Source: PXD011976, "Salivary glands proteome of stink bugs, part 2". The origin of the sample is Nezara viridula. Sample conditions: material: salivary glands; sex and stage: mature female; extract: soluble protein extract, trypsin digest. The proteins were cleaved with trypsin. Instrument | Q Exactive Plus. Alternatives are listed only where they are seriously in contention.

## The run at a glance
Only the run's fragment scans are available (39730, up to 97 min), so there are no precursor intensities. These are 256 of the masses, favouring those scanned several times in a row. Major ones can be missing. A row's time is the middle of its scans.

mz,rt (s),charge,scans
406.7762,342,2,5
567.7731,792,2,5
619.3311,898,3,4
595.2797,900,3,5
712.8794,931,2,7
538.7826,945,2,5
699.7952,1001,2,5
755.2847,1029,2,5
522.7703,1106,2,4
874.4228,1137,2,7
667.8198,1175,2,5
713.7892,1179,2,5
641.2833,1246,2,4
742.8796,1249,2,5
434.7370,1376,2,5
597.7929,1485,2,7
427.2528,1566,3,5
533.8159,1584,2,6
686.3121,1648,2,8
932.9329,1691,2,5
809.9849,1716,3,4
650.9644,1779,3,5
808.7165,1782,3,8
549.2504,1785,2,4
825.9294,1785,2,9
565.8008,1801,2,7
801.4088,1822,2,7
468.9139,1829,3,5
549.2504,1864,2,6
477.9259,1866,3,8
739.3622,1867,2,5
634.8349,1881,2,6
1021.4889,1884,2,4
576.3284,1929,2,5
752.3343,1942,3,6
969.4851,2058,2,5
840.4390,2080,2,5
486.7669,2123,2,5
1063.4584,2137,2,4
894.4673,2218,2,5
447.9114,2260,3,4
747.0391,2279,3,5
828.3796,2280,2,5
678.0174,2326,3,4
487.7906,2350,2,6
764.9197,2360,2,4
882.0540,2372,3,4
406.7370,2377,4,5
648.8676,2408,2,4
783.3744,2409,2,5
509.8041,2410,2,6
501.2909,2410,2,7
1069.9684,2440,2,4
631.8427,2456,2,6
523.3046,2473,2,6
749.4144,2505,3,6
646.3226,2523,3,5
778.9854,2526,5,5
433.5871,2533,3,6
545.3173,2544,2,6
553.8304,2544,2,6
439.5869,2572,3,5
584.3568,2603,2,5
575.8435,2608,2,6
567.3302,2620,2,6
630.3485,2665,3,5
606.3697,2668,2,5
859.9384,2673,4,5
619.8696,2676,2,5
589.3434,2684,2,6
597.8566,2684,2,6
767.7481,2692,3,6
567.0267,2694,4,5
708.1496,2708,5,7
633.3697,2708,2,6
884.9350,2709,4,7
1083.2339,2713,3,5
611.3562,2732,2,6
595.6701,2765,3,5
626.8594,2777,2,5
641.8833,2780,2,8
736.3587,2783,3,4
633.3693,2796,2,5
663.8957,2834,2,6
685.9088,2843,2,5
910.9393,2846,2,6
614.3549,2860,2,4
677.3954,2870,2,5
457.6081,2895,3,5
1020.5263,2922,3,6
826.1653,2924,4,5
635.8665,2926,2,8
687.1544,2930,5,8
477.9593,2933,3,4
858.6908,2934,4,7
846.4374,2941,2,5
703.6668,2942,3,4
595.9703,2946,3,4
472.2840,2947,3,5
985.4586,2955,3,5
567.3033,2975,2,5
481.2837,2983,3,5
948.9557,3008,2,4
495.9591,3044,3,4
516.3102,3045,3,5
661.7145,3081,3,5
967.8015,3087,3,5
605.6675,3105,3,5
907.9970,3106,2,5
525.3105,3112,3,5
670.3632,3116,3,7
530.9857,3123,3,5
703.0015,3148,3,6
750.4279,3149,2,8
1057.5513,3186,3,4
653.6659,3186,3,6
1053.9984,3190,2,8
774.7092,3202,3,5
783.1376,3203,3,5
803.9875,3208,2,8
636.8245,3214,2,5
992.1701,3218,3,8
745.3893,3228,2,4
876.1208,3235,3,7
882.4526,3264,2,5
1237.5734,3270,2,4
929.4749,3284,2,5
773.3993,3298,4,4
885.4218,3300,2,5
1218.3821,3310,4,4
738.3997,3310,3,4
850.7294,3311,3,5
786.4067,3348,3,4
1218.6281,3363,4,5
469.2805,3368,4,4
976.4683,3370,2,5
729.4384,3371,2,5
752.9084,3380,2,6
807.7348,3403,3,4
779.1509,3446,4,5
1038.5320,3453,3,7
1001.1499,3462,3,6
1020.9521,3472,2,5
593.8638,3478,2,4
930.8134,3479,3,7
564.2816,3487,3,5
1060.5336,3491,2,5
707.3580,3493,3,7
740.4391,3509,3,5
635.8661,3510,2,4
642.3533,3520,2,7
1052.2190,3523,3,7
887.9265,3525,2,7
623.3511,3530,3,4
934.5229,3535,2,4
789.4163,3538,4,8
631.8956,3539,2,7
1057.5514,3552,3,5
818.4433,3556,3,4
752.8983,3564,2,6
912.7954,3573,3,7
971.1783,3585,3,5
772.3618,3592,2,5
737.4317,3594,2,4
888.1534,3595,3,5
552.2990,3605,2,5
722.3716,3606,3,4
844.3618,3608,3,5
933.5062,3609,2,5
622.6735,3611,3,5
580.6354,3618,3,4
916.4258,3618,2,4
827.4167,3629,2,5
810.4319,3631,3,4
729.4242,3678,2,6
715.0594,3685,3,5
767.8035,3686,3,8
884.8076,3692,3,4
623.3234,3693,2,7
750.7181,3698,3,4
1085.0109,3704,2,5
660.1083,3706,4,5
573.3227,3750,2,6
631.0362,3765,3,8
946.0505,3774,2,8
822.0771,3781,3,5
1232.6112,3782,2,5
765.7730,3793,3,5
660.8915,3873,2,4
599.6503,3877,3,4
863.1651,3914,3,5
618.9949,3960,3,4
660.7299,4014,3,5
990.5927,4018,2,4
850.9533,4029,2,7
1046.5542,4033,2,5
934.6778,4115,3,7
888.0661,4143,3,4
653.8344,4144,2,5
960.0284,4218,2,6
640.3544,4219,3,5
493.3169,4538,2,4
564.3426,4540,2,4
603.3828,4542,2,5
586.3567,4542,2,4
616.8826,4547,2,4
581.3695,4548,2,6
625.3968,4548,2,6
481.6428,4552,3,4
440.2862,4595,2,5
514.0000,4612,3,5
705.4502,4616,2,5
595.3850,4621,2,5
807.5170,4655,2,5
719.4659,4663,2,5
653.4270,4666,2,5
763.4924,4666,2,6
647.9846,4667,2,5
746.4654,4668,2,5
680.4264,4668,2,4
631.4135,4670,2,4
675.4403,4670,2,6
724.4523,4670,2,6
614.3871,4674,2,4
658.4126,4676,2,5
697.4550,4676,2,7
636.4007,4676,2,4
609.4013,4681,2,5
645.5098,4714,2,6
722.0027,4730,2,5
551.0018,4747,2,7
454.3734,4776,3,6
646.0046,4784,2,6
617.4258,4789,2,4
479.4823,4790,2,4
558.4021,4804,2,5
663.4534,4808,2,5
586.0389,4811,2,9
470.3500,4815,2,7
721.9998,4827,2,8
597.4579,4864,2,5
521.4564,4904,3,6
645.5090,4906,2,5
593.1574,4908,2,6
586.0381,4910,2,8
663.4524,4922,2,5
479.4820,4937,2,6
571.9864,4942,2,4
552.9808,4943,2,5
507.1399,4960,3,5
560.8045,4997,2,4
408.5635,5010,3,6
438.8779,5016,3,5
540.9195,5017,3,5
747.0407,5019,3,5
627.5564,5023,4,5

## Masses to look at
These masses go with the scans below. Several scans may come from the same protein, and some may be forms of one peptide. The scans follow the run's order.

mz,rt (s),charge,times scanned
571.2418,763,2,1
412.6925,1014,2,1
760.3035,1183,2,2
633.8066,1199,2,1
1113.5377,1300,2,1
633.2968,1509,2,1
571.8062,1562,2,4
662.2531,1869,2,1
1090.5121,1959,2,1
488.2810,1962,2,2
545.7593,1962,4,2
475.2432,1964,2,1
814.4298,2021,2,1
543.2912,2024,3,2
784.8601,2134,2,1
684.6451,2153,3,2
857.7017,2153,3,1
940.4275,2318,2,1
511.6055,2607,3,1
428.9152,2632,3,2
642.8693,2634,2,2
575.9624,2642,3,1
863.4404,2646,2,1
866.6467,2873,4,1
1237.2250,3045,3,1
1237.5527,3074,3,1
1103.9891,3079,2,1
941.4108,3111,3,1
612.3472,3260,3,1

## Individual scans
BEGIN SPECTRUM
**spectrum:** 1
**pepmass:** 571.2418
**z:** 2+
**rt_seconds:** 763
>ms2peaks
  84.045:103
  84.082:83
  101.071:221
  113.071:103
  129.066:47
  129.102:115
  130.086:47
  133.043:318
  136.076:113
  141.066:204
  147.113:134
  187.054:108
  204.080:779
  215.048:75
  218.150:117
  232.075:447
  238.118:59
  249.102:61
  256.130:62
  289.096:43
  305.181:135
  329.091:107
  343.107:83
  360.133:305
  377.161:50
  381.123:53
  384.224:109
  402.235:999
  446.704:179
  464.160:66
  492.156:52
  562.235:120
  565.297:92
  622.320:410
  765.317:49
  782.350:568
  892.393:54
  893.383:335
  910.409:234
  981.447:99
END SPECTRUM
Possible peptides:
1) C[Carbamidomethyl]AQC[Carbamidomethyl]GYPSAK (0.99)
Protein: Ribosomal protein L37 (NEZAVI_LOCUS5998, A0A9P0H5H4)
Interpreted peaks: 147.113 = y1 +K; 218.150 = y2 +A; 305.181 = y3 +S; 402.235 = y4 +P; 565.297 = y5 +Y; 622.320 = y6 +G; 782.350 = y7 +C[Carbamidomethyl]; 910.409 = y8 +Q; 981.447 = y9 +A; 232.075 = b2 +C[Carbamidomethyl]A; 360.133 = b3 +Q; 129.102 = y1-H2O; 130.086 = y1-NH3; 384.224 = y4-H2O; 765.317 = y7-NH3; 892.393 = y8-H2O; 893.383 = y8-NH3; 446.704 = y8-H2O^2+; 343.107 = b3-NH3; 133.043 = a1; 204.080 = a2; 562.235 = prec-H2O^2+; 238.118 = PSA-H2O internal; 256.130 = PSA internal; 289.096 = QC[Carbamidomethyl] internal; 381.123 = C[Carbamidomethyl]GY internal; 84.045 = imm(Q-NH3); 84.082 = imm(K-NH3); 101.071 = imm(Q); 136.076 = imm(Y)

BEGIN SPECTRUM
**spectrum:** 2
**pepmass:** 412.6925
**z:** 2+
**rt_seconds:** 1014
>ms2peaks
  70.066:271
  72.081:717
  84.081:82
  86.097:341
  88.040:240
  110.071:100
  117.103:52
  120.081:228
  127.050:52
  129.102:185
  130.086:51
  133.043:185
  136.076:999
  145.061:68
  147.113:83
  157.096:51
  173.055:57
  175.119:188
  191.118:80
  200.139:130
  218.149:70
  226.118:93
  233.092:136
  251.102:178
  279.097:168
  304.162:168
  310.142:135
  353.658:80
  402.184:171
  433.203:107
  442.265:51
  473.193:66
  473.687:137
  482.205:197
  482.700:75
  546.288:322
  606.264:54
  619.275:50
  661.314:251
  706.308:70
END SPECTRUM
Possible peptides:
1) YDVGGGEK (0.25)
2) FAVC[Carbamidomethyl]DGR (0.15)
Interpreted peaks, assuming the first: 147.113 = y1 +K; 546.288 = y6; 661.314 = y7 +D; 279.097 = b2 +YD; 129.102 = y1-H2O; 130.086 = y1-NH3; 251.102 = a2; 157.096 = VG internal; 72.081 = imm(V); 84.081 = imm(K-NH3); 88.040 = imm(D); 136.076 = imm(Y)

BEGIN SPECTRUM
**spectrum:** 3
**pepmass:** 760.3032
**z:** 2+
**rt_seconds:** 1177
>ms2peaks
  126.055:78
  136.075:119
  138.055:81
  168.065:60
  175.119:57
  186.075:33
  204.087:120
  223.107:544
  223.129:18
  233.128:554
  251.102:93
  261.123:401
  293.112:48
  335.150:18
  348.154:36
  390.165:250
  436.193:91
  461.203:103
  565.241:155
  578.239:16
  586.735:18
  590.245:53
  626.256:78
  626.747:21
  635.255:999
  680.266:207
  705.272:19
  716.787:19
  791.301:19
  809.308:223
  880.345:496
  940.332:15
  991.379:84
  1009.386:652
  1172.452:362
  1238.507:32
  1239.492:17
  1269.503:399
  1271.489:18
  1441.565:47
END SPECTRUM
Possible peptides:
1) SYPYEAEDETC[Carbamidomethyl]R (0.99)
Protein: Cathepsin L (NEZAVI_LOCUS3115, A0A9P0E5W9)
Interpreted peaks: 175.119 = y1 +R; 335.150 = y2 +C[Carbamidomethyl]; 436.193 = y3 +T; 565.241 = y4 +E; 680.266 = y5 +D; 809.308 = y6 +E; 880.345 = y7 +A; 1009.386 = y8 +E; 1172.452 = y9 +Y; 1269.503 = y10 +P; 635.255 = y10^2+; 716.787 = y11^2+ +Y; 251.102 = b2 +SY; 348.154 = b3 +P; 791.301 = y6-H2O; 991.379 = y8-H2O; 626.256 = y10-H2O^2+; 626.747 = y10-NH3^2+; 223.107 = a2; 233.128 = YP-CO internal; 261.123 = YP internal; 293.112 = YE internal; 390.165 = PYE internal; 461.203 = PYEA internal; 590.245 = PYEAE internal; 705.272 = PYEAED internal; 136.075 = imm(Y)

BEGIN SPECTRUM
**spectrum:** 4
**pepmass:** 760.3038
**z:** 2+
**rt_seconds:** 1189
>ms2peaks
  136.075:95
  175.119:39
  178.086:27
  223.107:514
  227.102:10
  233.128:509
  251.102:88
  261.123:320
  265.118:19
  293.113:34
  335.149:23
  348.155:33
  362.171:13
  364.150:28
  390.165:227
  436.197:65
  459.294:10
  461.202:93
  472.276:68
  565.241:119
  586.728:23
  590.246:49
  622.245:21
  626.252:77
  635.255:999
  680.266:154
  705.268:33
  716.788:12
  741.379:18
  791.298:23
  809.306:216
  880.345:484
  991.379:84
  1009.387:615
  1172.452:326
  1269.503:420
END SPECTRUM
The same precursor as scan 3 and at about the same time. Shared peaks include scan 3's y5, y6, y7, y8, y9, y10, y10^2+ and y11^2+.
Possible peptides:
1) SYPYEAEDETC[Carbamidomethyl]R (0.99)
Protein: Cathepsin L (NEZAVI_LOCUS3115, A0A9P0E5W9)
Interpreted peaks: 175.119 = y1 +R; 335.149 = y2 +C[Carbamidomethyl]; 436.197 = y3 +T; 565.241 = y4 +E; 680.266 = y5 +D; 809.306 = y6 +E; 880.345 = y7 +A; 1009.387 = y8 +E; 1172.452 = y9 +Y; 586.728 = y9^2+; 1269.503 = y10 +P; 635.255 = y10^2+; 716.788 = y11^2+ +Y; 251.102 = b2 +SY; 348.155 = b3 +P; 791.298 = y6-H2O; 991.379 = y8-H2O; 626.252 = y10-H2O^2+; 622.245 = b5-H2O; 223.107 = a2; 233.128 = YP-CO internal; 261.123 = YP internal; 265.118 = YE-CO internal; 293.113 = YE internal; 364.150 = YEA internal; 390.165 = PYE internal; 461.202 = PYEA internal; 590.246 = PYEAE internal; 705.268 = PYEAED internal; 136.075 = imm(Y)

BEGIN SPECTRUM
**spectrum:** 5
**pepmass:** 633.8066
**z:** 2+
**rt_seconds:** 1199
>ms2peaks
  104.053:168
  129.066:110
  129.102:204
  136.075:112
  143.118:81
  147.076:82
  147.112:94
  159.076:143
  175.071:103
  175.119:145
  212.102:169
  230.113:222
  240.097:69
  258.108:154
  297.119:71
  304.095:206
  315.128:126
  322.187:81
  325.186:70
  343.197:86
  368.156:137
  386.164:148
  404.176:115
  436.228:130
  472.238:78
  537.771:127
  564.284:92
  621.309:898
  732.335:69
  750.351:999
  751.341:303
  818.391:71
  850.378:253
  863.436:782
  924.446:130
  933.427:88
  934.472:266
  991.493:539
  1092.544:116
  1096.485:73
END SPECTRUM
Possible peptides:
1) SSTGALEGQNFR (0.99)
Protein: Cathepsin L (NEZAVI_LOCUS3115, A0A9P0E5W9)
Interpreted peaks: 175.119 = y1 +R; 322.187 = y2 +F; 436.228 = y3 +N; 564.284 = y4 +Q; 621.309 = y5 +G; 750.351 = y6 +E; 863.436 = y7 +L; 934.472 = y8 +A; 991.493 = y9 +G; 1092.544 = y10 +T; 175.071 = b2 +SS; 404.176 = b5 +TGA; 732.335 = y6-H2O; 537.771 = y10-H2O^2+; 258.108 = b3-H2O; 315.128 = b4-H2O; 386.164 = b5-H2O; 147.076 = a2; 129.066 = GA internal; 159.076 = TG internal; 212.102 = TGA-H2O internal; 230.113 = TGA internal; 343.197 = TGAL internal

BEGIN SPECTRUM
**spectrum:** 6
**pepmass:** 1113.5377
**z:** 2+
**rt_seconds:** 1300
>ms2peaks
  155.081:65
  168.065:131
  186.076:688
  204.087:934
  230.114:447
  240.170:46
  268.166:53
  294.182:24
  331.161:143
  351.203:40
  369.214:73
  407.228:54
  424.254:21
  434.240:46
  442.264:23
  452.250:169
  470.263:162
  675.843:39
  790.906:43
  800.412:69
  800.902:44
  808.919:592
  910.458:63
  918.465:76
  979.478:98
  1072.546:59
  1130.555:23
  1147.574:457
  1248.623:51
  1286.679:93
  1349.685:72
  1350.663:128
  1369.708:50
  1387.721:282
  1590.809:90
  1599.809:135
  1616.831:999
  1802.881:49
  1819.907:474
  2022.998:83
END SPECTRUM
Possible peptides: no confident match

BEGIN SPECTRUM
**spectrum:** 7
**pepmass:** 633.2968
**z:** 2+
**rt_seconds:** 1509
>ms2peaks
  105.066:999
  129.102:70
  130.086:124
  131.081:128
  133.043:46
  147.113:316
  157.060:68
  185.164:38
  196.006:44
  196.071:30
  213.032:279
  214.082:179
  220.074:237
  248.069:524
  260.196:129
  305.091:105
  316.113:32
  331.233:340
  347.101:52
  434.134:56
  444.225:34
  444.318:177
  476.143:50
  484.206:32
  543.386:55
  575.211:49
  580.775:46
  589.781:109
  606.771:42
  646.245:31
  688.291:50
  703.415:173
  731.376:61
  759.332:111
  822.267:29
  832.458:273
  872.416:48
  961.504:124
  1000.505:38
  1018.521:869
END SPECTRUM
Possible peptides:
1) SC[Carbamidomethyl]GEEC[Carbamidomethyl]VIAIK (0.99)
Protein: Eukaryotic translation initiation factor 5A (NEZAVI_LOCUS14339, A0A9P0HP65)
Interpreted peaks: 147.113 = y1 +K; 260.196 = y2 +I; 331.233 = y3 +A; 444.318 = y4 +I; 543.386 = y5 +V; 703.415 = y6 +C[Carbamidomethyl]; 832.458 = y7 +E; 961.504 = y8 +E; 1018.521 = y9 +G; 589.781 = y10^2+ +C[Carbamidomethyl]; 248.069 = b2 +SC[Carbamidomethyl]; 305.091 = b3 +G; 434.134 = b4 +E; 822.267 = b7 +EC[Carbamidomethyl]V; 129.102 = y1-H2O; 130.086 = y1-NH3; 1000.505 = y9-H2O; 580.775 = y10-H2O^2+; 220.074 = a2; 316.113 = GEE internal; 347.101 = C[Carbamidomethyl]GE internal; 444.225 = C[Carbamidomethyl]VIA internal; 476.143 = C[Carbamidomethyl]GEE internal; 133.043 = imm(C(cam))

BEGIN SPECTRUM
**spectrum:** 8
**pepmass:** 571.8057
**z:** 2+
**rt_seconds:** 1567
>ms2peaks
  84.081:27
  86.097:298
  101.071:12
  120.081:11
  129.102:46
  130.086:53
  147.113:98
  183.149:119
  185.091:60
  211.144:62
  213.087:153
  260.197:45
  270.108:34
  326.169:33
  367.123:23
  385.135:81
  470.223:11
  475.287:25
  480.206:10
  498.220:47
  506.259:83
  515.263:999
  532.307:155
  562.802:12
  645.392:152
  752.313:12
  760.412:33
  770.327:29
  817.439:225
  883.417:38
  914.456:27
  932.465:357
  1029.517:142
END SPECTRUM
Possible peptides:
1) LPDGDLGSQLK (0.99)
Protein: Eukaryotic translation initiation factor 5A (NEZAVI_LOCUS14339, A0A9P0HP65)
Interpreted peaks: 147.113 = y1 +K; 260.197 = y2 +L; 475.287 = y4 +SQ; 532.307 = y5 +G; 645.392 = y6 +L; 760.412 = y7 +D; 817.439 = y8 +G; 932.465 = y9 +D; 1029.517 = y10 +P; 515.263 = y10^2+; 211.144 = b2 +LP; 326.169 = b3 +D; 498.220 = b5 +GD; 883.417 = b9; 129.102 = y1-H2O; 130.086 = y1-NH3; 914.456 = y9-H2O; 506.259 = y10-H2O^2+; 480.206 = b5-H2O; 183.149 = a2; 470.223 = a5; 562.802 = prec-H2O^2+; 185.091 = PD-CO internal; 213.087 = PD internal; 270.108 = PDG internal; 385.135 = PDGD internal; 84.081 = imm(K-NH3); 86.097 = imm(L/I); 101.071 = imm(Q)

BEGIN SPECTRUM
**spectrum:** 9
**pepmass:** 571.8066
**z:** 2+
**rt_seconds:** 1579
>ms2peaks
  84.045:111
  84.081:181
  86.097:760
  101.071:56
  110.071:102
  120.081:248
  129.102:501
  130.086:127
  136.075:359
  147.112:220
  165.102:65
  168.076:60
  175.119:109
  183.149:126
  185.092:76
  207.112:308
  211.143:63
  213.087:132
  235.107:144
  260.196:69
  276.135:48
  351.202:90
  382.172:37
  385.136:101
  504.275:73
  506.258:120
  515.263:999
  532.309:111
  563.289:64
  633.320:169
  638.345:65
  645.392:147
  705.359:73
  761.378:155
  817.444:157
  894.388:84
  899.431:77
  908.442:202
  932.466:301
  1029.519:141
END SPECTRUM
Same precursor as scan 8 and at about the same time. The peaks in common include scan 8's y1, y2, y5, y6, y8, y9, y10 and y10^2+.
Possible peptides:
1) LPDGDLGSQLK (0.99)
Protein: Eukaryotic translation initiation factor 5A (NEZAVI_LOCUS14339, A0A9P0HP65)
Interpreted peaks: 147.112 = y1 +K; 260.196 = y2 +L; 532.309 = y5 +GSQ; 645.392 = y6 +L; 817.444 = y8 +GD; 932.466 = y9 +D; 1029.519 = y10 +P; 515.263 = y10^2+; 211.143 = b2 +LP; 129.102 = y1-H2O; 130.086 = y1-NH3; 506.258 = y10-H2O^2+; 183.149 = a2; 563.289 = prec-NH3^2+; 185.092 = PD-CO internal; 213.087 = PD internal; 385.136 = PDGD internal; 84.045 = imm(Q-NH3); 84.081 = imm(K-NH3); 86.097 = imm(L/I); 101.071 = imm(Q)

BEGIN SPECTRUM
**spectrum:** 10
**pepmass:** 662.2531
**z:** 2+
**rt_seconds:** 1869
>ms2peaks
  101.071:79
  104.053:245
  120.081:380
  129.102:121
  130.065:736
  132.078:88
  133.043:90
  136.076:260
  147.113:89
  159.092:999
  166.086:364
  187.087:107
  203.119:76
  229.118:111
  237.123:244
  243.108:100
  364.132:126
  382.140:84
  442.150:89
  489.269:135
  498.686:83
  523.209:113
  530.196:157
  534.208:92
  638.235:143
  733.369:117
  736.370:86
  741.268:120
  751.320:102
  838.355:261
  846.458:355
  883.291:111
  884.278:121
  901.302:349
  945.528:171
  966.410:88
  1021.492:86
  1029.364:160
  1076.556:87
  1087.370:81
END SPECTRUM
Possible peptides:
1) NQGHC[Carbamidomethyl]GSC[Carbamidomethyl]WAF (0.99)
Protein: Cathepsin L (NEZAVI_LOCUS3115, A0A9P0E5W9)
Interpreted peaks: 166.086 = y1 +F; 237.123 = y2 +A; 243.108 = b2 +NQ; 741.268 = b7; 901.302 = b8 +C[Carbamidomethyl]; 1087.370 = b9 +W; 883.291 = b8-H2O; 884.278 = b8-NH3; 442.150 = b8-H2O^2+; 101.071 = imm(Q); 120.081 = imm(F); 133.043 = imm(C(cam)); 159.092 = imm(W)

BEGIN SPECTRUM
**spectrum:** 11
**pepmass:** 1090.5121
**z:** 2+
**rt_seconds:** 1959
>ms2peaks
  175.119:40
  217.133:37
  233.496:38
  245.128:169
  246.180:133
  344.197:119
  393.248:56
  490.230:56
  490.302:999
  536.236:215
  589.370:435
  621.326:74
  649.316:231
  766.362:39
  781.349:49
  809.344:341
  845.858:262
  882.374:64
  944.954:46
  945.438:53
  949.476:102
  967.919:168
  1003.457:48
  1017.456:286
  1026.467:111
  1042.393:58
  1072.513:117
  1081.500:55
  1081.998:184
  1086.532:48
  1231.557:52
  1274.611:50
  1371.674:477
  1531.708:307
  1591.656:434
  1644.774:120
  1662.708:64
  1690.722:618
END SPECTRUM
Possible peptides:
1) KYEDIC[Carbamidomethyl]PSTHNMDVPFVK (0.99)
Protein: Eukaryotic translation initiation factor 5A (NEZAVI_LOCUS14339, A0A9P0HP65)
Interpreted peaks: 246.180 = y2 +VK; 393.248 = y3 +F; 490.302 = y4 +P; 589.370 = y5 +V; 949.476 = y8 +NMD; 1086.532 = y9 +H; 1274.611 = y11 +ST; 1371.674 = y12 +P; 1531.708 = y13 +C[Carbamidomethyl]; 766.362 = y13^2+; 1644.774 = y14 +I; 1026.467 = y17^2+ +YED; 536.236 = b4; 649.316 = b5 +I; 809.344 = b6 +C[Carbamidomethyl]; 1231.557 = b10; 1591.656 = b13 +NMD; 1690.722 = b14 +V; 845.858 = b14^2+; 967.919 = b16^2+ +PF; 1017.456 = b17^2+ +V; 621.326 = a5; 781.349 = a6; 1081.500 = prec-H2O^2+; 1081.998 = prec-NH3^2+; 217.133 = PF-CO internal; 245.128 = PF internal; 344.197 = VPF internal

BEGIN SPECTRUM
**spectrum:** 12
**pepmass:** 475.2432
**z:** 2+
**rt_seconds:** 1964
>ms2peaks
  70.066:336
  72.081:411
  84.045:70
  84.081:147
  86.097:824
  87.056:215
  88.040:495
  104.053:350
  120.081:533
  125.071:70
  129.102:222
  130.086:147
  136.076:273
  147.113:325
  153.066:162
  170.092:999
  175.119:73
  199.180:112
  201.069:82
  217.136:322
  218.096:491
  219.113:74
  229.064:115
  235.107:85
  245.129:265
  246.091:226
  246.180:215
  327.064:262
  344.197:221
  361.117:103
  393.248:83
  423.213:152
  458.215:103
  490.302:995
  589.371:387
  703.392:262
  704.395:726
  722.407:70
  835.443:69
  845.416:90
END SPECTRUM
Compared with scan 11, this peptide measures about 1230.54 Da lighter. The peaks in common include scan 11's y2, y3, y4 and y5. Moved by the same mass: that scan's b13 to 361.117 (b3 here).
Possible peptides:
1) NMDVPFVK (0.99)
Protein: Eukaryotic translation initiation factor 5A (NEZAVI_LOCUS14339, A0A9P0HP65)
Interpreted peaks: 147.113 = y1 +K; 246.180 = y2 +V; 393.248 = y3 +F; 490.302 = y4 +P; 589.371 = y5 +V; 704.395 = y6 +D; 835.443 = y7 +M; 246.091 = b2 +NM; 361.117 = b3 +D; 129.102 = y1-H2O; 130.086 = y1-NH3; 229.064 = b2-NH3; 87.056 = a1; 218.096 = a2; 245.129 = PF internal; 344.197 = VPF internal; 70.066 = imm(P); 72.081 = imm(V); 84.081 = imm(K-NH3); 88.040 = imm(D); 104.053 = imm(M); 120.081 = imm(F)

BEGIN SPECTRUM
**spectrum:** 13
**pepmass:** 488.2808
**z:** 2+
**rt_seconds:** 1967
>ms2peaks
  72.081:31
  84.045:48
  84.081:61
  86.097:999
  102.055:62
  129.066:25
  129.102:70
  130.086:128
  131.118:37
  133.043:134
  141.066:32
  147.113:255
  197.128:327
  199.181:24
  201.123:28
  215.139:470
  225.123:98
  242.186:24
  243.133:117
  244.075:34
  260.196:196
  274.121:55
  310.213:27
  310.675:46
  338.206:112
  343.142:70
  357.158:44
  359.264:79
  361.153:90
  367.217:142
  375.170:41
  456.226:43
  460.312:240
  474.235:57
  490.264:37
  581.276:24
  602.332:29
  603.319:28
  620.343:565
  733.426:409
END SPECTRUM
Possible peptides:
1) ELLC[Carbamidomethyl]TVLK (0.99)
Protein: Eukaryotic translation initiation factor 5A (NEZAVI_LOCUS14339, A0A9P0HP65)
Interpreted peaks: 147.113 = y1 +K; 260.196 = y2 +L; 359.264 = y3 +V; 460.312 = y4 +T; 620.343 = y5 +C[Carbamidomethyl]; 310.675 = y5^2+; 733.426 = y6 +L; 367.217 = y6^2+; 243.133 = b2 +EL; 129.102 = y1-H2O; 130.086 = y1-NH3; 242.186 = y2-H2O; 602.332 = y5-H2O; 603.319 = y5-NH3; 225.123 = b2-H2O; 338.206 = b3-H2O; 102.055 = a1; 215.139 = a2; 201.123 = TV internal; 274.121 = LC[Carbamidomethyl] internal; 343.142 = C[Carbamidomethyl]TV-H2O internal; 357.158 = LC[Carbamidomethyl]T-H2O internal; 361.153 = C[Carbamidomethyl]TV internal; 375.170 = LC[Carbamidomethyl]T internal; 474.235 = LC[Carbamidomethyl]TV internal; 72.081 = imm(V); 84.045 = imm(E-H2O); 84.081 = imm(K-NH3); 86.097 = imm(L/I); 133.043 = imm(C(cam))

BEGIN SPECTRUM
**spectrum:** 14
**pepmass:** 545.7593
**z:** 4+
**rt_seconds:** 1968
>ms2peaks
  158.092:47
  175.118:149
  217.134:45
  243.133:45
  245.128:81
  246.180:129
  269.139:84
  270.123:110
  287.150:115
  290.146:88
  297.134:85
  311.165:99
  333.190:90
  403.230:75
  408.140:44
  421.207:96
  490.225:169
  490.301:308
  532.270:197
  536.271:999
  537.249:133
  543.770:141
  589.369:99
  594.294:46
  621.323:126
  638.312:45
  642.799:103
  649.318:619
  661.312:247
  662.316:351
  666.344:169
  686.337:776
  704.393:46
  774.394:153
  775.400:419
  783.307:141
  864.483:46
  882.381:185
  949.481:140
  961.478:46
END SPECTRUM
Same neutral mass as scan 11, at another charge and at about the same time. The peaks in common include that scan's b5, y2, y4, y5 and y8.
Possible peptides:
1) KYEDIC[Carbamidomethyl]PSTHNMDVPFVK (0.99)
Protein: Eukaryotic translation initiation factor 5A (NEZAVI_LOCUS14339, A0A9P0HP65)
Interpreted peaks: 246.180 = y2 +VK; 490.301 = y4 +PF; 589.369 = y5 +V; 704.393 = y6 +D; 949.481 = y8 +NM; 543.770 = y9^2+ +H; 594.294 = y10^2+ +T; 686.337 = y12^2+ +PS; 421.207 = b3 +KYE; 649.318 = b5 +DI; 621.323 = a5; 408.140 = YED internal
Likely also present: QWLEEIDR (2+), giving 175.118 = y1; 290.146 = y2; 403.230 = y3; 532.270 = y4; 661.312 = y5; 774.394 = y6

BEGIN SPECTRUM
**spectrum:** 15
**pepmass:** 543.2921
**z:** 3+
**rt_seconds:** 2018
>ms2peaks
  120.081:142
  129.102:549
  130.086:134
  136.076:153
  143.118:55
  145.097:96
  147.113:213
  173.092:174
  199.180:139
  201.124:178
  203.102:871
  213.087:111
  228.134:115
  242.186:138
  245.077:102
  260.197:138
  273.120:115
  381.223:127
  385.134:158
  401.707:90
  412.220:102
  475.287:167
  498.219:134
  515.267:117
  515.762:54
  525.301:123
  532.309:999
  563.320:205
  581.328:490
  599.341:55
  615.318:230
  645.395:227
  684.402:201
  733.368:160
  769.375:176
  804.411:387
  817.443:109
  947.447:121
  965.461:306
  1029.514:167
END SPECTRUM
Compared with scan 9, the neutral mass is about 485.26 Da heavier. Recurring here: scan 9's y1, y2, y5, y6, y8, y10 and y10^2+.
Possible peptides:
1) EDLKLPDGDLGSQLK (0.99)
Protein: Eukaryotic translation initiation factor 5A (NEZAVI_LOCUS14339, A0A9P0HP65)
Interpreted peaks: 147.113 = y1 +K; 260.197 = y2 +L; 475.287 = y4 +SQ; 532.309 = y5 +G; 645.395 = y6 +L; 817.443 = y8 +GD; 1029.514 = y10 +PD; 515.267 = y10^2+; 245.077 = b2 +ED; 599.341 = b5 +LKL; 129.102 = y1-H2O; 130.086 = y1-NH3; 242.186 = y2-H2O; 581.328 = b5-H2O; 965.461 = b9-H2O; 273.120 = GSQ internal; 385.134 = PDGD internal; 498.219 = PDGDL internal

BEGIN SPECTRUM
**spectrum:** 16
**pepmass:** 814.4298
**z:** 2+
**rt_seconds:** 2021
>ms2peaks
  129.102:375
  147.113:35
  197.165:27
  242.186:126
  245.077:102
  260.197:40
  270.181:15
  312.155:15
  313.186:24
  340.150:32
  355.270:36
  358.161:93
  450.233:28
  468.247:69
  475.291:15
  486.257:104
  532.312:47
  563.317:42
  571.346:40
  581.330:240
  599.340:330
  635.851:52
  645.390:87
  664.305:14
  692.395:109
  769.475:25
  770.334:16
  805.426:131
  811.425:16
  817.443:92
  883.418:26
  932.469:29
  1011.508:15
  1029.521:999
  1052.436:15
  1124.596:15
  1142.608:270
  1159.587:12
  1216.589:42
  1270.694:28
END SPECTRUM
The same neutral mass as scan 15, in a different charge state and at about the same time. Shared peaks include scan 15's b5, y1, y2, y4, y5, y6, y8 and y10.
Possible peptides:
1) EDLKLPDGDLGSQLK (0.99)
Protein: Eukaryotic translation initiation factor 5A (NEZAVI_LOCUS14339, A0A9P0HP65)
Interpreted peaks: 147.113 = y1 +K; 260.197 = y2 +L; 475.291 = y4 +SQ; 532.312 = y5 +G; 645.390 = y6 +L; 817.443 = y8 +GD; 932.469 = y9 +D; 1029.521 = y10 +P; 1142.608 = y11 +L; 1270.694 = y12 +K; 635.851 = y12^2+; 692.395 = y13^2+ +L; 245.077 = b2 +ED; 358.161 = b3 +L; 486.257 = b4 +K; 599.340 = b5 +L; 811.425 = b7 +PD; 129.102 = y1-H2O; 242.186 = y2-H2O; 1011.508 = y10-H2O; 1124.596 = y11-H2O; 340.150 = b3-H2O; 468.247 = b4-H2O; 581.330 = b5-H2O; 571.346 = a5; 805.426 = prec-H2O^2+; 355.270 = LKL internal

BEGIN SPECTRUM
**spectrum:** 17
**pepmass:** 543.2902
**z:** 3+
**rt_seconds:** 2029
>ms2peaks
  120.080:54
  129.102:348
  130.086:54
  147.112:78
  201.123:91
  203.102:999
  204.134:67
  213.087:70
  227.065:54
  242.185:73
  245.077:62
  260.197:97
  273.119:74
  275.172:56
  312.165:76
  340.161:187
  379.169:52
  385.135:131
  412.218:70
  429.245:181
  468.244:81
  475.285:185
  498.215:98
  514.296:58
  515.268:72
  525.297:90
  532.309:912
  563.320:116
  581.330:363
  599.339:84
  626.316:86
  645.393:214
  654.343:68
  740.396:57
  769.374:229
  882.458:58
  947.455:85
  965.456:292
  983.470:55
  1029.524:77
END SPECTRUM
Same neutral mass as scan 16, in a different charge state and at about the same time. Shared peaks include that scan's b2, b5, y1, y2, y4, y5, y6 and y10.
Possible peptides:
1) EDLKLPDGDLGSQLK (0.99)
Protein: Eukaryotic translation initiation factor 5A (NEZAVI_LOCUS14339, A0A9P0HP65)
Interpreted peaks: 147.112 = y1 +K; 260.197 = y2 +L; 475.285 = y4 +SQ; 532.309 = y5 +G; 645.393 = y6 +L; 1029.524 = y10; 515.268 = y10^2+; 245.077 = b2 +ED; 599.339 = b5 +LKL; 983.470 = b9; 129.102 = y1-H2O; 130.086 = y1-NH3; 242.185 = y2-H2O; 514.296 = y5-H2O; 227.065 = b2-H2O; 468.244 = b4-H2O; 581.330 = b5-H2O; 965.456 = b9-H2O; 213.087 = PD internal; 273.119 = GSQ internal; 385.135 = PDGD internal; 498.215 = PDGDL internal

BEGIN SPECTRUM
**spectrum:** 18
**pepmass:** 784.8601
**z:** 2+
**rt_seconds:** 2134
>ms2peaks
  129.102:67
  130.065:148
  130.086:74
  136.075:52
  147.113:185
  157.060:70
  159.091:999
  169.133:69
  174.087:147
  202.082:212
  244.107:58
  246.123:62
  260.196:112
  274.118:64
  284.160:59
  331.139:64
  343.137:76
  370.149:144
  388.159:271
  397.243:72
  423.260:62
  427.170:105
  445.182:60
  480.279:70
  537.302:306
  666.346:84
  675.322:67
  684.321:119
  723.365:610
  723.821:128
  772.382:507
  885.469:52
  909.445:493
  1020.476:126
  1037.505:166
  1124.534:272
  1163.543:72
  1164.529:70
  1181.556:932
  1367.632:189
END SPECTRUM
Possible peptides:
1) NSWGSQWGEGGYIK (0.99)
Protein: Cathepsin L (NEZAVI_LOCUS3115, A0A9P0E5W9)
Interpreted peaks: 147.113 = y1 +K; 260.196 = y2 +I; 423.260 = y3 +Y; 480.279 = y4 +G; 537.302 = y5 +G; 666.346 = y6 +E; 723.365 = y7 +G; 909.445 = y8 +W; 1037.505 = y9 +Q; 1124.534 = y10 +S; 1181.556 = y11 +G; 1367.632 = y12 +W; 684.321 = y12^2+; 202.082 = b2 +NS; 388.159 = b3 +W; 445.182 = b4 +G; 129.102 = y1-H2O; 130.086 = y1-NH3; 1020.476 = y9-NH3; 1163.543 = y11-H2O; 1164.529 = y11-NH3; 675.322 = y12-H2O^2+; 370.149 = b3-H2O; 427.170 = b4-H2O; 174.087 = a2; 244.107 = WG internal; 246.123 = SW-CO internal; 274.118 = SW internal; 331.139 = SWG internal; 136.075 = imm(Y); 159.091 = imm(W)

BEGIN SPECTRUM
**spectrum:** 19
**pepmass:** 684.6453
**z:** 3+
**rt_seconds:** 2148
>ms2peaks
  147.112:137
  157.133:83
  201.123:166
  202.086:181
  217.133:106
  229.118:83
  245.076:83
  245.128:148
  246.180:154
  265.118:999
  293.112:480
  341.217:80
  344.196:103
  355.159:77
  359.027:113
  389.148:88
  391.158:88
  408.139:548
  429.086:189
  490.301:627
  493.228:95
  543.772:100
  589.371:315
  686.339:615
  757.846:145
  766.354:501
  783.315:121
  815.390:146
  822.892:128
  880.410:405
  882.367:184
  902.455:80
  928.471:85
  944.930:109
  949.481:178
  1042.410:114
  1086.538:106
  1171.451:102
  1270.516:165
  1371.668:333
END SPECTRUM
Relative to scan 14, this peptide measures about 128.09 Da lighter. Shared peaks include that scan's y2, y4, y5, y8, y9^2+ and y12^2+. Shifted by that mass: that scan's b3 to 293.112 (b2 here).
Possible peptides:
1) YEDIC[Carbamidomethyl]PSTHNMDVPFVK (0.99)
Protein: Eukaryotic translation initiation factor 5A (NEZAVI_LOCUS14339, A0A9P0HP65)
Interpreted peaks: 147.112 = y1 +K; 246.180 = y2 +V; 490.301 = y4 +PF; 589.371 = y5 +V; 949.481 = y8 +NMD; 1086.538 = y9 +H; 543.772 = y9^2+; 1371.668 = y12 +PST; 686.339 = y12^2+; 766.354 = y13^2+ +C[Carbamidomethyl]; 822.892 = y14^2+ +I; 880.410 = y15^2+ +D; 944.930 = y16^2+ +E; 293.112 = b2 +YE; 408.139 = b3 +D; 757.846 = y13-NH3^2+; 265.118 = a2; 201.123 = DI-CO internal; 217.133 = PF-CO internal; 229.118 = DI internal; 245.076 = ED internal; 245.128 = PF internal; 344.196 = VPF internal; 389.148 = DIC[Carbamidomethyl] internal

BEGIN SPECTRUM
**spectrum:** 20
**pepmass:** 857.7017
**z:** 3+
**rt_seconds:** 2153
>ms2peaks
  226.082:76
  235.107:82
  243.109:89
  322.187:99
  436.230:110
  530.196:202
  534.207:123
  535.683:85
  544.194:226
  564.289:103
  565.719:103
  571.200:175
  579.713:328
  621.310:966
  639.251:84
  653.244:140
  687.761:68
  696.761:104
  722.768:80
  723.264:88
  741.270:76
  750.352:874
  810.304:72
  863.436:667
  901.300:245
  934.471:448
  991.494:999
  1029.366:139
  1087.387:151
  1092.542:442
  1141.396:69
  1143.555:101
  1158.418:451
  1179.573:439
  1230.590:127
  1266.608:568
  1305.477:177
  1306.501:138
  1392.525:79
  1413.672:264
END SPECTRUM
Compared with scan 10, this peptide measures about 1247.59 Da heavier. Shared peaks include scan 10's b2, b7, b8 and b9. Shifted by that mass: scan 10's y1 to 1413.672 (y13 here).
Possible peptides:
1) NQGHC[Carbamidomethyl]GSC[Carbamidomethyl]WAFSSTGALEGQNFR (0.99)
Protein: Cathepsin L (NEZAVI_LOCUS3115, A0A9P0E5W9)
Interpreted peaks: 322.187 = y2 +FR; 436.230 = y3 +N; 564.289 = y4 +Q; 621.310 = y5 +G; 750.352 = y6 +E; 863.436 = y7 +L; 934.471 = y8 +A; 991.494 = y9 +G; 1092.542 = y10 +T; 1179.573 = y11 +S; 1266.608 = y12 +S; 1413.672 = y13 +F; 243.109 = b2 +NQ; 741.270 = b7; 901.300 = b8 +C[Carbamidomethyl]; 1087.387 = b9 +W; 544.194 = b9^2+; 1158.418 = b10 +A; 579.713 = b10^2+; 1305.477 = b11 +F; 653.244 = b11^2+; 1392.525 = b12 +S; 696.761 = b12^2+; 226.082 = b2-NH3; 723.264 = b7-H2O; 535.683 = b9-NH3^2+; 1141.396 = b10-NH3; 571.200 = b10-NH3^2+; 687.761 = b12-H2O^2+; 810.304 = b15-H2O^2+; 235.107 = FS internal

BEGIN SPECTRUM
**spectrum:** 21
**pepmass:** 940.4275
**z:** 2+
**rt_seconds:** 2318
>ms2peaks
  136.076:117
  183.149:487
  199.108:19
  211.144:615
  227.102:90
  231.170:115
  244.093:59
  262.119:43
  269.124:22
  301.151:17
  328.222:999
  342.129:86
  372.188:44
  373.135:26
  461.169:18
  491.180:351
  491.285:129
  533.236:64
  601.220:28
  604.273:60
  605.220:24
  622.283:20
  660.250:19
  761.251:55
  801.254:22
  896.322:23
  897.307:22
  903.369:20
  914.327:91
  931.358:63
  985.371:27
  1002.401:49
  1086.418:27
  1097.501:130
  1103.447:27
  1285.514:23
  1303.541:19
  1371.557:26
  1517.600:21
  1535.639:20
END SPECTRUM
Possible peptides:
1) DQENNC[Carbamidomethyl]GIATQASYPLV (0.99)
Protein: Cathepsin L (NEZAVI_LOCUS3115, A0A9P0E5W9)
Interpreted peaks: 231.170 = y2 +LV; 328.222 = y3 +P; 491.285 = y4 +Y; 244.093 = b2 +DQ; 373.135 = b3 +E; 601.220 = b5 +NN; 761.251 = b6 +C[Carbamidomethyl]; 931.358 = b8 +GI; 1002.401 = b9 +A; 1103.447 = b10 +T; 914.327 = b8-NH3; 985.371 = b9-NH3; 1086.418 = b10-NH3; 1285.514 = b12-NH3; 1371.557 = b13-H2O; 183.149 = PL-CO internal; 211.144 = PL internal; 301.151 = ATQ internal; 372.188 = ATQA internal; 136.076 = imm(Y)

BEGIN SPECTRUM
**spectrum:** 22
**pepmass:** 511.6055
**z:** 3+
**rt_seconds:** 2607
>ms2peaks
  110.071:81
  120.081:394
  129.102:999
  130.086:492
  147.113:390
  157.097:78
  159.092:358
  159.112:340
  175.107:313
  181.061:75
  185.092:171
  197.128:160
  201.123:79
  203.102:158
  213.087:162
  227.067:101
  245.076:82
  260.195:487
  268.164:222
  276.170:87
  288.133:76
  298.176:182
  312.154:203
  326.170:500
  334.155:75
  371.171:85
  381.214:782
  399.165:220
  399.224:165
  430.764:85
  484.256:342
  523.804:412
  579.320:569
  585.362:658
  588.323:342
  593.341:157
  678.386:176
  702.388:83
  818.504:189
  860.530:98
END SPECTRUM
Possible peptides:
1) EDIEWFKPVELK (0.99)
Protein: Pre-rRNA-processing protein TSR1 homolog (NEZAVI_LOCUS1408, A0A9P0GXW5)
Interpreted peaks: 147.113 = y1 +K; 260.195 = y2 +L; 585.362 = y5 +PVE; 860.530 = y7 +FK; 430.764 = y7^2+; 523.804 = y8^2+ +W; 588.323 = y9^2+ +E; 702.388 = y11^2+ +DI; 245.076 = b2 +ED; 129.102 = y1-H2O; 130.086 = y1-NH3; 579.320 = y9-H2O^2+; 227.067 = b2-H2O; 197.128 = PV internal; 276.170 = FK internal; 326.170 = PVE internal; 334.155 = WF internal; 120.081 = imm(F); 159.092 = imm(W)

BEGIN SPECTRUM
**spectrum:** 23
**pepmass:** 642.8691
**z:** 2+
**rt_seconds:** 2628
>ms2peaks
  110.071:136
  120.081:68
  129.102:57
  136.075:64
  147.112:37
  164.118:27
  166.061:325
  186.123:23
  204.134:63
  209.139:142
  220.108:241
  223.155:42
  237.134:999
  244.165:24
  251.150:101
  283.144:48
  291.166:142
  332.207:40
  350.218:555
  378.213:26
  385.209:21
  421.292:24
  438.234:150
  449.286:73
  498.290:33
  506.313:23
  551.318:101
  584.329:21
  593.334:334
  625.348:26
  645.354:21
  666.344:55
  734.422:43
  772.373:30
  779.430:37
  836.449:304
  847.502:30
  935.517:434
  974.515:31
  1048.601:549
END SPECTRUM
Possible peptides:
1) VHLVGLDIFSGK (0.99)
Protein: Eukaryotic translation initiation factor 5A (NEZAVI_LOCUS14339, A0A9P0HP65)
Interpreted peaks: 147.112 = y1 +K; 204.134 = y2 +G; 291.166 = y3 +S; 438.234 = y4 +F; 551.318 = y5 +I; 666.344 = y6 +D; 779.430 = y7 +L; 836.449 = y8 +G; 935.517 = y9 +V; 1048.601 = y10 +L; 593.334 = y11^2+ +H; 237.134 = b2 +VH; 350.218 = b3 +L; 449.286 = b4 +V; 734.422 = b7 +GLD; 847.502 = b8 +I; 129.102 = y1-H2O; 186.123 = y2-H2O; 584.329 = y11-H2O^2+; 332.207 = b3-H2O; 209.139 = a2; 421.292 = a4; 223.155 = HL-CO internal; 251.150 = HL internal; 385.209 = VGLD internal; 110.071 = imm(H); 120.081 = imm(F)

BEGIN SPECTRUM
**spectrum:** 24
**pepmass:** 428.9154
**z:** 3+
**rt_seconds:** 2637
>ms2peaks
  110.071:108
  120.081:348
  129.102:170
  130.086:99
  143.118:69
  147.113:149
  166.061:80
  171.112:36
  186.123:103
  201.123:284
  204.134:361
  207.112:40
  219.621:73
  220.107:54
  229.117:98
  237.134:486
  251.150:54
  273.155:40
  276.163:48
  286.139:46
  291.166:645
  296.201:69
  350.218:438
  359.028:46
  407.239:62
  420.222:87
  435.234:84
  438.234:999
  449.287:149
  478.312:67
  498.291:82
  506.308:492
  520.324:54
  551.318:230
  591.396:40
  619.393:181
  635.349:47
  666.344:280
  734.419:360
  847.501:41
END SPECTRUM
The same neutral mass as scan 23, at another charge and at about the same time. Shared peaks include that scan's b7, b8, y1, y2, y3, y4, y5 and y6.
Possible peptides:
1) VHLVGLDIFSGK (0.99)
Protein: Eukaryotic translation initiation factor 5A (NEZAVI_LOCUS14339, A0A9P0HP65)
Interpreted peaks: 147.113 = y1 +K; 204.134 = y2 +G; 291.166 = y3 +S; 438.234 = y4 +F; 219.621 = y4^2+; 551.318 = y5 +I; 276.163 = y5^2+; 666.344 = y6 +D; 237.134 = b2 +VH; 350.218 = b3 +L; 449.287 = b4 +V; 506.308 = b5 +G; 619.393 = b6 +L; 734.419 = b7 +D; 847.501 = b8 +I; 129.102 = y1-H2O; 130.086 = y1-NH3; 186.123 = y2-H2O; 273.155 = y3-H2O; 420.222 = y4-H2O; 478.312 = a5; 591.396 = a6; 143.118 = GL-CO internal; 171.112 = GL internal; 201.123 = LD-CO internal; 229.117 = LD internal; 251.150 = HL internal; 286.139 = GLD internal; 407.239 = HLVG internal; 110.071 = imm(H); 120.081 = imm(F)

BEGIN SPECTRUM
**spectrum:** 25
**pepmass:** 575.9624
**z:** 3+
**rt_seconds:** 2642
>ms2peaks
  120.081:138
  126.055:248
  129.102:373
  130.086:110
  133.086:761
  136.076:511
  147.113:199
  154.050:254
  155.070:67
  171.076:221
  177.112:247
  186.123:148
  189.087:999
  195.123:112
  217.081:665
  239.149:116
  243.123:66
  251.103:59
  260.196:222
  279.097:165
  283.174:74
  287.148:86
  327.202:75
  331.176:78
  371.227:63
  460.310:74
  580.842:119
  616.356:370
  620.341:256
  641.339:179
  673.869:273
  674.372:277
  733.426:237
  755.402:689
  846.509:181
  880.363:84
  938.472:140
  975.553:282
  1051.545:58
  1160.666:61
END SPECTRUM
Relative to scan 13, this peptide measures about 750.32 Da heavier. Shared peaks include that scan's y1, y2, y4, y5 and y6.
Possible peptides:
1) SEYDAGKELLC[Carbamidomethyl]TVLK (0.99)
Protein: Eukaryotic translation initiation factor 5A (NEZAVI_LOCUS14339, A0A9P0HP65)
Interpreted peaks: 147.113 = y1 +K; 260.196 = y2 +L; 460.310 = y4 +TV; 620.341 = y5 +C[Carbamidomethyl]; 733.426 = y6 +L; 846.509 = y7 +L; 975.553 = y8 +E; 1160.666 = y10 +GK; 580.842 = y10^2+; 616.356 = y11^2+ +A; 673.869 = y12^2+ +D; 755.402 = y13^2+ +Y; 217.081 = b2 +SE; 880.363 = b8; 129.102 = y1-H2O; 130.086 = y1-NH3; 189.087 = a2; 186.123 = GK internal; 251.103 = YD-CO internal; 279.097 = YD internal; 371.227 = KEL internal; 136.076 = imm(Y); 674.372 = y12^2+ isotope

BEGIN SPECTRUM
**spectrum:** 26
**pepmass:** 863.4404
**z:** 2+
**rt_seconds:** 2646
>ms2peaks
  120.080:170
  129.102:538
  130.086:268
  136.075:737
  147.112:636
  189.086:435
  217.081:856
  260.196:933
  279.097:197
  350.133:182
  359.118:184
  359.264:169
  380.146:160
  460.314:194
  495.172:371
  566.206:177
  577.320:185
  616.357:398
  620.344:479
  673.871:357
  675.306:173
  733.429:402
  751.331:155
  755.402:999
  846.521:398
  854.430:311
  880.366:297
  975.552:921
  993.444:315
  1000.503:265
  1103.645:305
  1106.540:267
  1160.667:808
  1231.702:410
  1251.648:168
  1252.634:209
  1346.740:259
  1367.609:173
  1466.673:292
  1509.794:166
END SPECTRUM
Same neutral mass as scan 25, in a different charge state and at about the same time. The peaks in common include that scan's y5, y6, y7, y8, y10, y11^2+, y12^2+ and y13^2+.
Possible peptides:
1) SEYDAGKELLC[Carbamidomethyl]TVLK (0.99)
Protein: Eukaryotic translation initiation factor 5A (NEZAVI_LOCUS14339, A0A9P0HP65)
Interpreted peaks: 147.112 = y1 +K; 260.196 = y2 +L; 359.264 = y3 +V; 460.314 = y4 +T; 620.344 = y5 +C[Carbamidomethyl]; 733.429 = y6 +L; 846.521 = y7 +L; 975.552 = y8 +E; 1103.645 = y9 +K; 1160.667 = y10 +G; 1231.702 = y11 +A; 616.357 = y11^2+; 1346.740 = y12 +D; 673.871 = y12^2+; 1509.794 = y13 +Y; 755.402 = y13^2+; 217.081 = b2 +SE; 380.146 = b3 +Y; 495.172 = b4 +D; 566.206 = b5 +A; 751.331 = b7 +GK; 880.366 = b8 +E; 993.444 = b9 +L; 1106.540 = b10 +L; 1367.609 = b12 +C[Carbamidomethyl]T; 1466.673 = b13 +V; 129.102 = y1-H2O; 130.086 = y1-NH3; 675.306 = b12-H2O^2+; 189.086 = a2; 854.430 = prec-H2O^2+; 279.097 = YD internal; 350.133 = YDA internal; 136.075 = imm(Y)

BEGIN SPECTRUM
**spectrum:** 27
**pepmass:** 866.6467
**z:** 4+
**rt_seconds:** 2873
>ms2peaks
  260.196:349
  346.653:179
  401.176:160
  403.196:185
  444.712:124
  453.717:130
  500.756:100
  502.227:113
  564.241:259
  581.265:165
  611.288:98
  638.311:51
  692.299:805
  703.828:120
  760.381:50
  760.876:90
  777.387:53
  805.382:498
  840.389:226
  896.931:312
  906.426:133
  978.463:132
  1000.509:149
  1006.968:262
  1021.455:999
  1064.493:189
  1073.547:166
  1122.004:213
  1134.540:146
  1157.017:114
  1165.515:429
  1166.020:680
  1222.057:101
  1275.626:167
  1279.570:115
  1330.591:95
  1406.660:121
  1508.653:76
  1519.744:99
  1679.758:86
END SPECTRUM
Possible peptides:
1) REDYQLTDISDDGYLC[Carbamidomethyl]LMSDNGELREDLK (0.99)
Protein: Eukaryotic translation initiation factor 5A (NEZAVI_LOCUS14339, A0A9P0HP65)
Interpreted peaks: 260.196 = y2 +LK; 1073.547 = y9; 1275.626 = y11 +SD; 638.311 = y11^2+; 1406.660 = y12 +M; 703.828 = y12^2+; 1519.744 = y13 +L; 760.381 = y13^2+; 1679.758 = y14 +C[Carbamidomethyl]; 840.389 = y14^2+; 896.931 = y15^2+ +L; 978.463 = y16^2+ +Y; 1006.968 = y17^2+ +G; 1064.493 = y18^2+ +D; 1122.004 = y19^2+ +D; 1165.515 = y20^2+ +S; 1222.057 = y21^2+ +I; 1279.570 = y22^2+ +D; 401.176 = b3 +RED; 564.241 = b4 +Y; 692.299 = b5 +Q; 346.653 = b5^2+; 805.382 = b6 +L; 403.196 = b6^2+; 906.426 = b7 +T; 453.717 = b7^2+; 1021.455 = b8 +D; 1134.540 = b9 +I; 611.288 = b10^2+ +S; 1508.653 = b13 +DDG; 1157.017 = y20-NH3^2+; 444.712 = b7-H2O^2+; 502.227 = b8-H2O^2+; 777.387 = a6; 760.876 = y13^2+ isotope; 1166.020 = y20^2+ isotope

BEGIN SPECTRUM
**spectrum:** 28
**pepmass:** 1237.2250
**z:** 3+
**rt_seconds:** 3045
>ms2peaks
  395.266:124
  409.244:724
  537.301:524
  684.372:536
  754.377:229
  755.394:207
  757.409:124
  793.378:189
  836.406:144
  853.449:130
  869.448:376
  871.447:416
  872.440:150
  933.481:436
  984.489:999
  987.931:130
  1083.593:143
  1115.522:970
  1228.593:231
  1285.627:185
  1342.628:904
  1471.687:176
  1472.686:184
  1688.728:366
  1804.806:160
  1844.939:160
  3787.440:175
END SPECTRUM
Possible peptides:
1) LVSLSEQNLVDC[Carbamidomethyl]SGAYGNNGC[Carbamidomethyl]EGGLMDNAFQYVK (0.90)
Protein: Cathepsin L (NEZAVI_LOCUS3115, A0A9P0E5W9)
Interpreted peaks: 409.244 = y3 +YVK; 537.301 = y4 +Q; 684.372 = y5 +F; 755.394 = y6 +A; 869.448 = y7 +N; 984.489 = y8 +D; 1115.522 = y9 +M; 1228.593 = y10 +L; 1285.627 = y11 +G; 1342.628 = y12 +G; 1471.687 = y13 +E; 1688.728 = y15 +GC[Carbamidomethyl]; 757.409 = b7; 871.447 = b8 +N; 1083.593 = b10 +LV; 395.266 = b4-H2O; 853.449 = b8-H2O; 1472.686 = y13 isotope

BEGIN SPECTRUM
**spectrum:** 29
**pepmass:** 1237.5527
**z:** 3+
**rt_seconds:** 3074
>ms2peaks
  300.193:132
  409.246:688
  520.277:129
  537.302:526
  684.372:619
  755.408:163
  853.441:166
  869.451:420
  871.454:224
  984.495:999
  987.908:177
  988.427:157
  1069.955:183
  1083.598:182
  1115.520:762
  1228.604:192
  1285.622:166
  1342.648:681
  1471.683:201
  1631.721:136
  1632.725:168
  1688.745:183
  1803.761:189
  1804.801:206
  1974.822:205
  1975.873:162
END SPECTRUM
Relative to scan 28, this peptide measures about 0.98 Da heavier. The peaks in common include scan 28's y6, y7, y9, y10, y11, y12, y13 and y15.
Possible peptides:
1) LVSLSEQNLVDC[Carbamidomethyl]SGAYGNN[Deamidated]GC[Carbamidomethyl]EGGLMDNAFQYVK (0.80)
2) LVSLSEQNLVDC[Carbamidomethyl]SGAYGN[Deamidated]NGC[Carbamidomethyl]EGGLMDNAFQYVK (0.10)
Protein: Cathepsin L (NEZAVI_LOCUS3115, A0A9P0E5W9)
Interpreted peaks, assuming the first: 409.246 = y3 +YVK; 537.302 = y4 +Q; 684.372 = y5 +F; 755.408 = y6 +A; 869.451 = y7 +N; 1115.520 = y9 +MD; 1228.604 = y10 +L; 1285.622 = y11 +G; 1342.648 = y12 +G; 1471.683 = y13 +E; 1631.721 = y14 +C[Carbamidomethyl]; 1688.745 = y15 +G; 1803.761 = y16 +N[Deamidated]; 1974.822 = y18 +GN; 987.908 = y18^2+; 300.193 = b3 +LVS; 871.454 = b8; 1083.598 = b10 +LV; 520.277 = y4-NH3; 853.441 = b8-H2O; 1632.725 = y14 isotope

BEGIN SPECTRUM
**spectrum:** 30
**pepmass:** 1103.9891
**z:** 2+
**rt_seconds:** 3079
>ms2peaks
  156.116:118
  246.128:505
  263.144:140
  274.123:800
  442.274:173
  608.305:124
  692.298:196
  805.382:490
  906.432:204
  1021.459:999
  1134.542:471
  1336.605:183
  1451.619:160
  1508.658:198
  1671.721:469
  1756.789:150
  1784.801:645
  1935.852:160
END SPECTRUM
Against scan 27, the neutral mass is about 1256.59 Da lighter. Shared peaks include that scan's b5, b6, b7, b8, b9 and b13. Moved by the same mass: scan 27's y13 to 263.144 (y2 here).
Possible peptides:
1) REDYQLTDISDDGYLC[Carbamidomethyl]LM (0.99)
Protein: Eukaryotic translation initiation factor 5A (NEZAVI_LOCUS14339, A0A9P0HP65)
Interpreted peaks: 263.144 = y2 +LM; 692.298 = b5; 805.382 = b6 +L; 906.432 = b7 +T; 1021.459 = b8 +D; 1134.542 = b9 +I; 1336.605 = b11 +SD; 1451.619 = b12 +D; 1508.658 = b13 +G; 1671.721 = b14 +Y; 1784.801 = b15 +L; 246.128 = LC[Carbamidomethyl]-CO internal; 274.123 = LC[Carbamidomethyl] internal

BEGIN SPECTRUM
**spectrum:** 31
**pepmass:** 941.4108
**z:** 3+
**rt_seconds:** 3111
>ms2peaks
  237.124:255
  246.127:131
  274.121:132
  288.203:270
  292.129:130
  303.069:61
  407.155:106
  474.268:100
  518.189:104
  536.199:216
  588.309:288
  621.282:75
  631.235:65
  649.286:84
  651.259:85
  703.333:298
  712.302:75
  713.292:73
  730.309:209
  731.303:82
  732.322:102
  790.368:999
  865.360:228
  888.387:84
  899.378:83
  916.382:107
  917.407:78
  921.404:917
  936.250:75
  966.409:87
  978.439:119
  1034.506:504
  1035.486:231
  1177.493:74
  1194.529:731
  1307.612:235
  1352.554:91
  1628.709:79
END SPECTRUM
Possible peptides:
1) EDYQLTDISDDGYLC[Carbamidomethyl]LMSDNGELR (0.99)
Protein: Eukaryotic translation initiation factor 5A (NEZAVI_LOCUS14339, A0A9P0HP65)
Interpreted peaks: 288.203 = y2 +LR; 474.268 = y4 +GE; 588.309 = y5 +N; 703.333 = y6 +D; 790.368 = y7 +S; 921.404 = y8 +M; 1034.506 = y9 +L; 1194.529 = y10 +C[Carbamidomethyl]; 1307.612 = y11 +L; 536.199 = b4; 649.286 = b5 +L; 865.360 = b7 +TD; 978.439 = b8 +I; 1352.554 = b12; 1628.709 = b14 +YL; 1177.493 = y10-NH3; 518.189 = b4-H2O; 732.322 = b6-H2O; 246.127 = LC[Carbamidomethyl]-CO internal; 274.121 = LC[Carbamidomethyl] internal; 292.129 = YQ internal; 407.155 = DYQ internal

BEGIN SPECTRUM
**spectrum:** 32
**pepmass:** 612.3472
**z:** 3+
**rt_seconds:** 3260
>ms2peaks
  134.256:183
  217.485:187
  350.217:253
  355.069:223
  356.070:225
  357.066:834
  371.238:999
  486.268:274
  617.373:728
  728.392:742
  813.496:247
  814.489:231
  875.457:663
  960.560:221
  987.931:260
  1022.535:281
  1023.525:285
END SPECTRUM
Possible peptides:
1) LHVIPGPVFFELDPVR (0.90)
Protein: F-box domain-containing protein (NEZAVI_LOCUS13450, A0A9P0HM07)
Interpreted peaks: 371.238 = y3 +PVR; 486.268 = y4 +D; 728.392 = y6 +EL; 875.457 = y7 +F; 1022.535 = y8 +F; 350.217 = b3 +LHV; 617.373 = b6 +IPG; 813.496 = b8 +PV; 960.560 = b9 +F

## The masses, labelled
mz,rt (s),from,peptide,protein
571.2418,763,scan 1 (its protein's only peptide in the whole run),C[Carbamidomethyl]AQC[Carbamidomethyl]GYPSAK,Ribosomal protein L37 (A0A9P0H5H4) (rests on one peptide)
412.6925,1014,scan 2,YDVGGGEK (only a guess),-
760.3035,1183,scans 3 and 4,SYPYEAEDETC[Carbamidomethyl]R,Cathepsin L (A0A9P0E5W9)
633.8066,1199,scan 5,SSTGALEGQNFR,Cathepsin L (A0A9P0E5W9)
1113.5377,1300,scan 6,unlabelled,-
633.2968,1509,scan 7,SC[Carbamidomethyl]GEEC[Carbamidomethyl]VIAIK,Eukaryotic translation initiation factor 5A (A0A9P0HP65)
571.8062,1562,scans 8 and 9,LPDGDLGSQLK,Eukaryotic translation initiation factor 5A (A0A9P0HP65)
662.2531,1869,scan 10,NQGHC[Carbamidomethyl]GSC[Carbamidomethyl]WAF,Cathepsin L (A0A9P0E5W9)
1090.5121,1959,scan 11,KYEDIC[Carbamidomethyl]PSTHNMDVPFVK,Eukaryotic translation initiation factor 5A (A0A9P0HP65)
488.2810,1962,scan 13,ELLC[Carbamidomethyl]TVLK,Eukaryotic translation initiation factor 5A (A0A9P0HP65)
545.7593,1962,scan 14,KYEDIC[Carbamidomethyl]PSTHNMDVPFVK,Eukaryotic translation initiation factor 5A (A0A9P0HP65)
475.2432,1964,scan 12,NMDVPFVK,Eukaryotic translation initiation factor 5A (A0A9P0HP65)
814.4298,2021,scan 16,EDLKLPDGDLGSQLK,Eukaryotic translation initiation factor 5A (A0A9P0HP65)
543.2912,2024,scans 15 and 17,EDLKLPDGDLGSQLK,Eukaryotic translation initiation factor 5A (A0A9P0HP65)
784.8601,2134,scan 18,NSWGSQWGEGGYIK,Cathepsin L (A0A9P0E5W9)
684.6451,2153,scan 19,YEDIC[Carbamidomethyl]PSTHNMDVPFVK,Eukaryotic translation initiation factor 5A (A0A9P0HP65)
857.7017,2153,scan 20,NQGHC[Carbamidomethyl]GSC[Carbamidomethyl]WAFSSTGALEGQNFR,Cathepsin L (A0A9P0E5W9)
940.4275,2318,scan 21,DQENNC[Carbamidomethyl]GIATQASYPLV,Cathepsin L (A0A9P0E5W9)
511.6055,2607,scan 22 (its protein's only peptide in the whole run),EDIEWFKPVELK,Pre-rRNA-processing protein TSR1 homolog (A0A9P0GXW5) (rests on one peptide)
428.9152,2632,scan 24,VHLVGLDIFSGK,Eukaryotic translation initiation factor 5A (A0A9P0HP65)
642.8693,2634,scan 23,VHLVGLDIFSGK,Eukaryotic translation initiation factor 5A (A0A9P0HP65)
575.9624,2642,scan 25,SEYDAGKELLC[Carbamidomethyl]TVLK,Eukaryotic translation initiation factor 5A (A0A9P0HP65)
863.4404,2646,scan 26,SEYDAGKELLC[Carbamidomethyl]TVLK,Eukaryotic translation initiation factor 5A (A0A9P0HP65)
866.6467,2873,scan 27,REDYQLTDISDDGYLC[Carbamidomethyl]LMSDNGELREDLK,Eukaryotic translation initiation factor 5A (A0A9P0HP65)
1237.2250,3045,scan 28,LVSLSEQNLVDC[Carbamidomethyl]SGAYGNNGC[Carbamidomethyl]EGGLMDNAFQYVK,Cathepsin L (A0A9P0E5W9)
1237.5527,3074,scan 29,LVSLSEQNLVDC[Carbamidomethyl]SGAYGNN[Deamidated]GC[Carbamidomethyl]EGGLMDNAFQYVK (uncertain),Cathepsin L (A0A9P0E5W9)
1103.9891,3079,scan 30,REDYQLTDISDDGYLC[Carbamidomethyl]LM,Eukaryotic translation initiation factor 5A (A0A9P0HP65)
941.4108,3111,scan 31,EDYQLTDISDDGYLC[Carbamidomethyl]LMSDNGELR,Eukaryotic translation initiation factor 5A (A0A9P0HP65)
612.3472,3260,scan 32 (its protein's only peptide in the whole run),LHVIPGPVFFELDPVR,F-box domain-containing protein (A0A9P0HM07) (rests on one peptide)

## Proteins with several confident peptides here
- Scans 3, 4, 5, 10, 18, 20, 21, 28 and 29: 7 peptides of Cathepsin L (NEZAVI_LOCUS3115, A0A9P0E5W9). These scans cover residues 135-157, 162-195, 205-216, 301-314 and 318-334 of its 334 residues.
- Scans 7, 8, 9, 11, 12, 13, 14, 15, 16, 17, 19, 23, 24, 25, 26, 27, 30 and 31: 12 peptides of Eukaryotic translation initiation factor 5A (NEZAVI_LOCUS14339, A0A9P0HP65). These scans cover residues 86-181 of its 188 residues.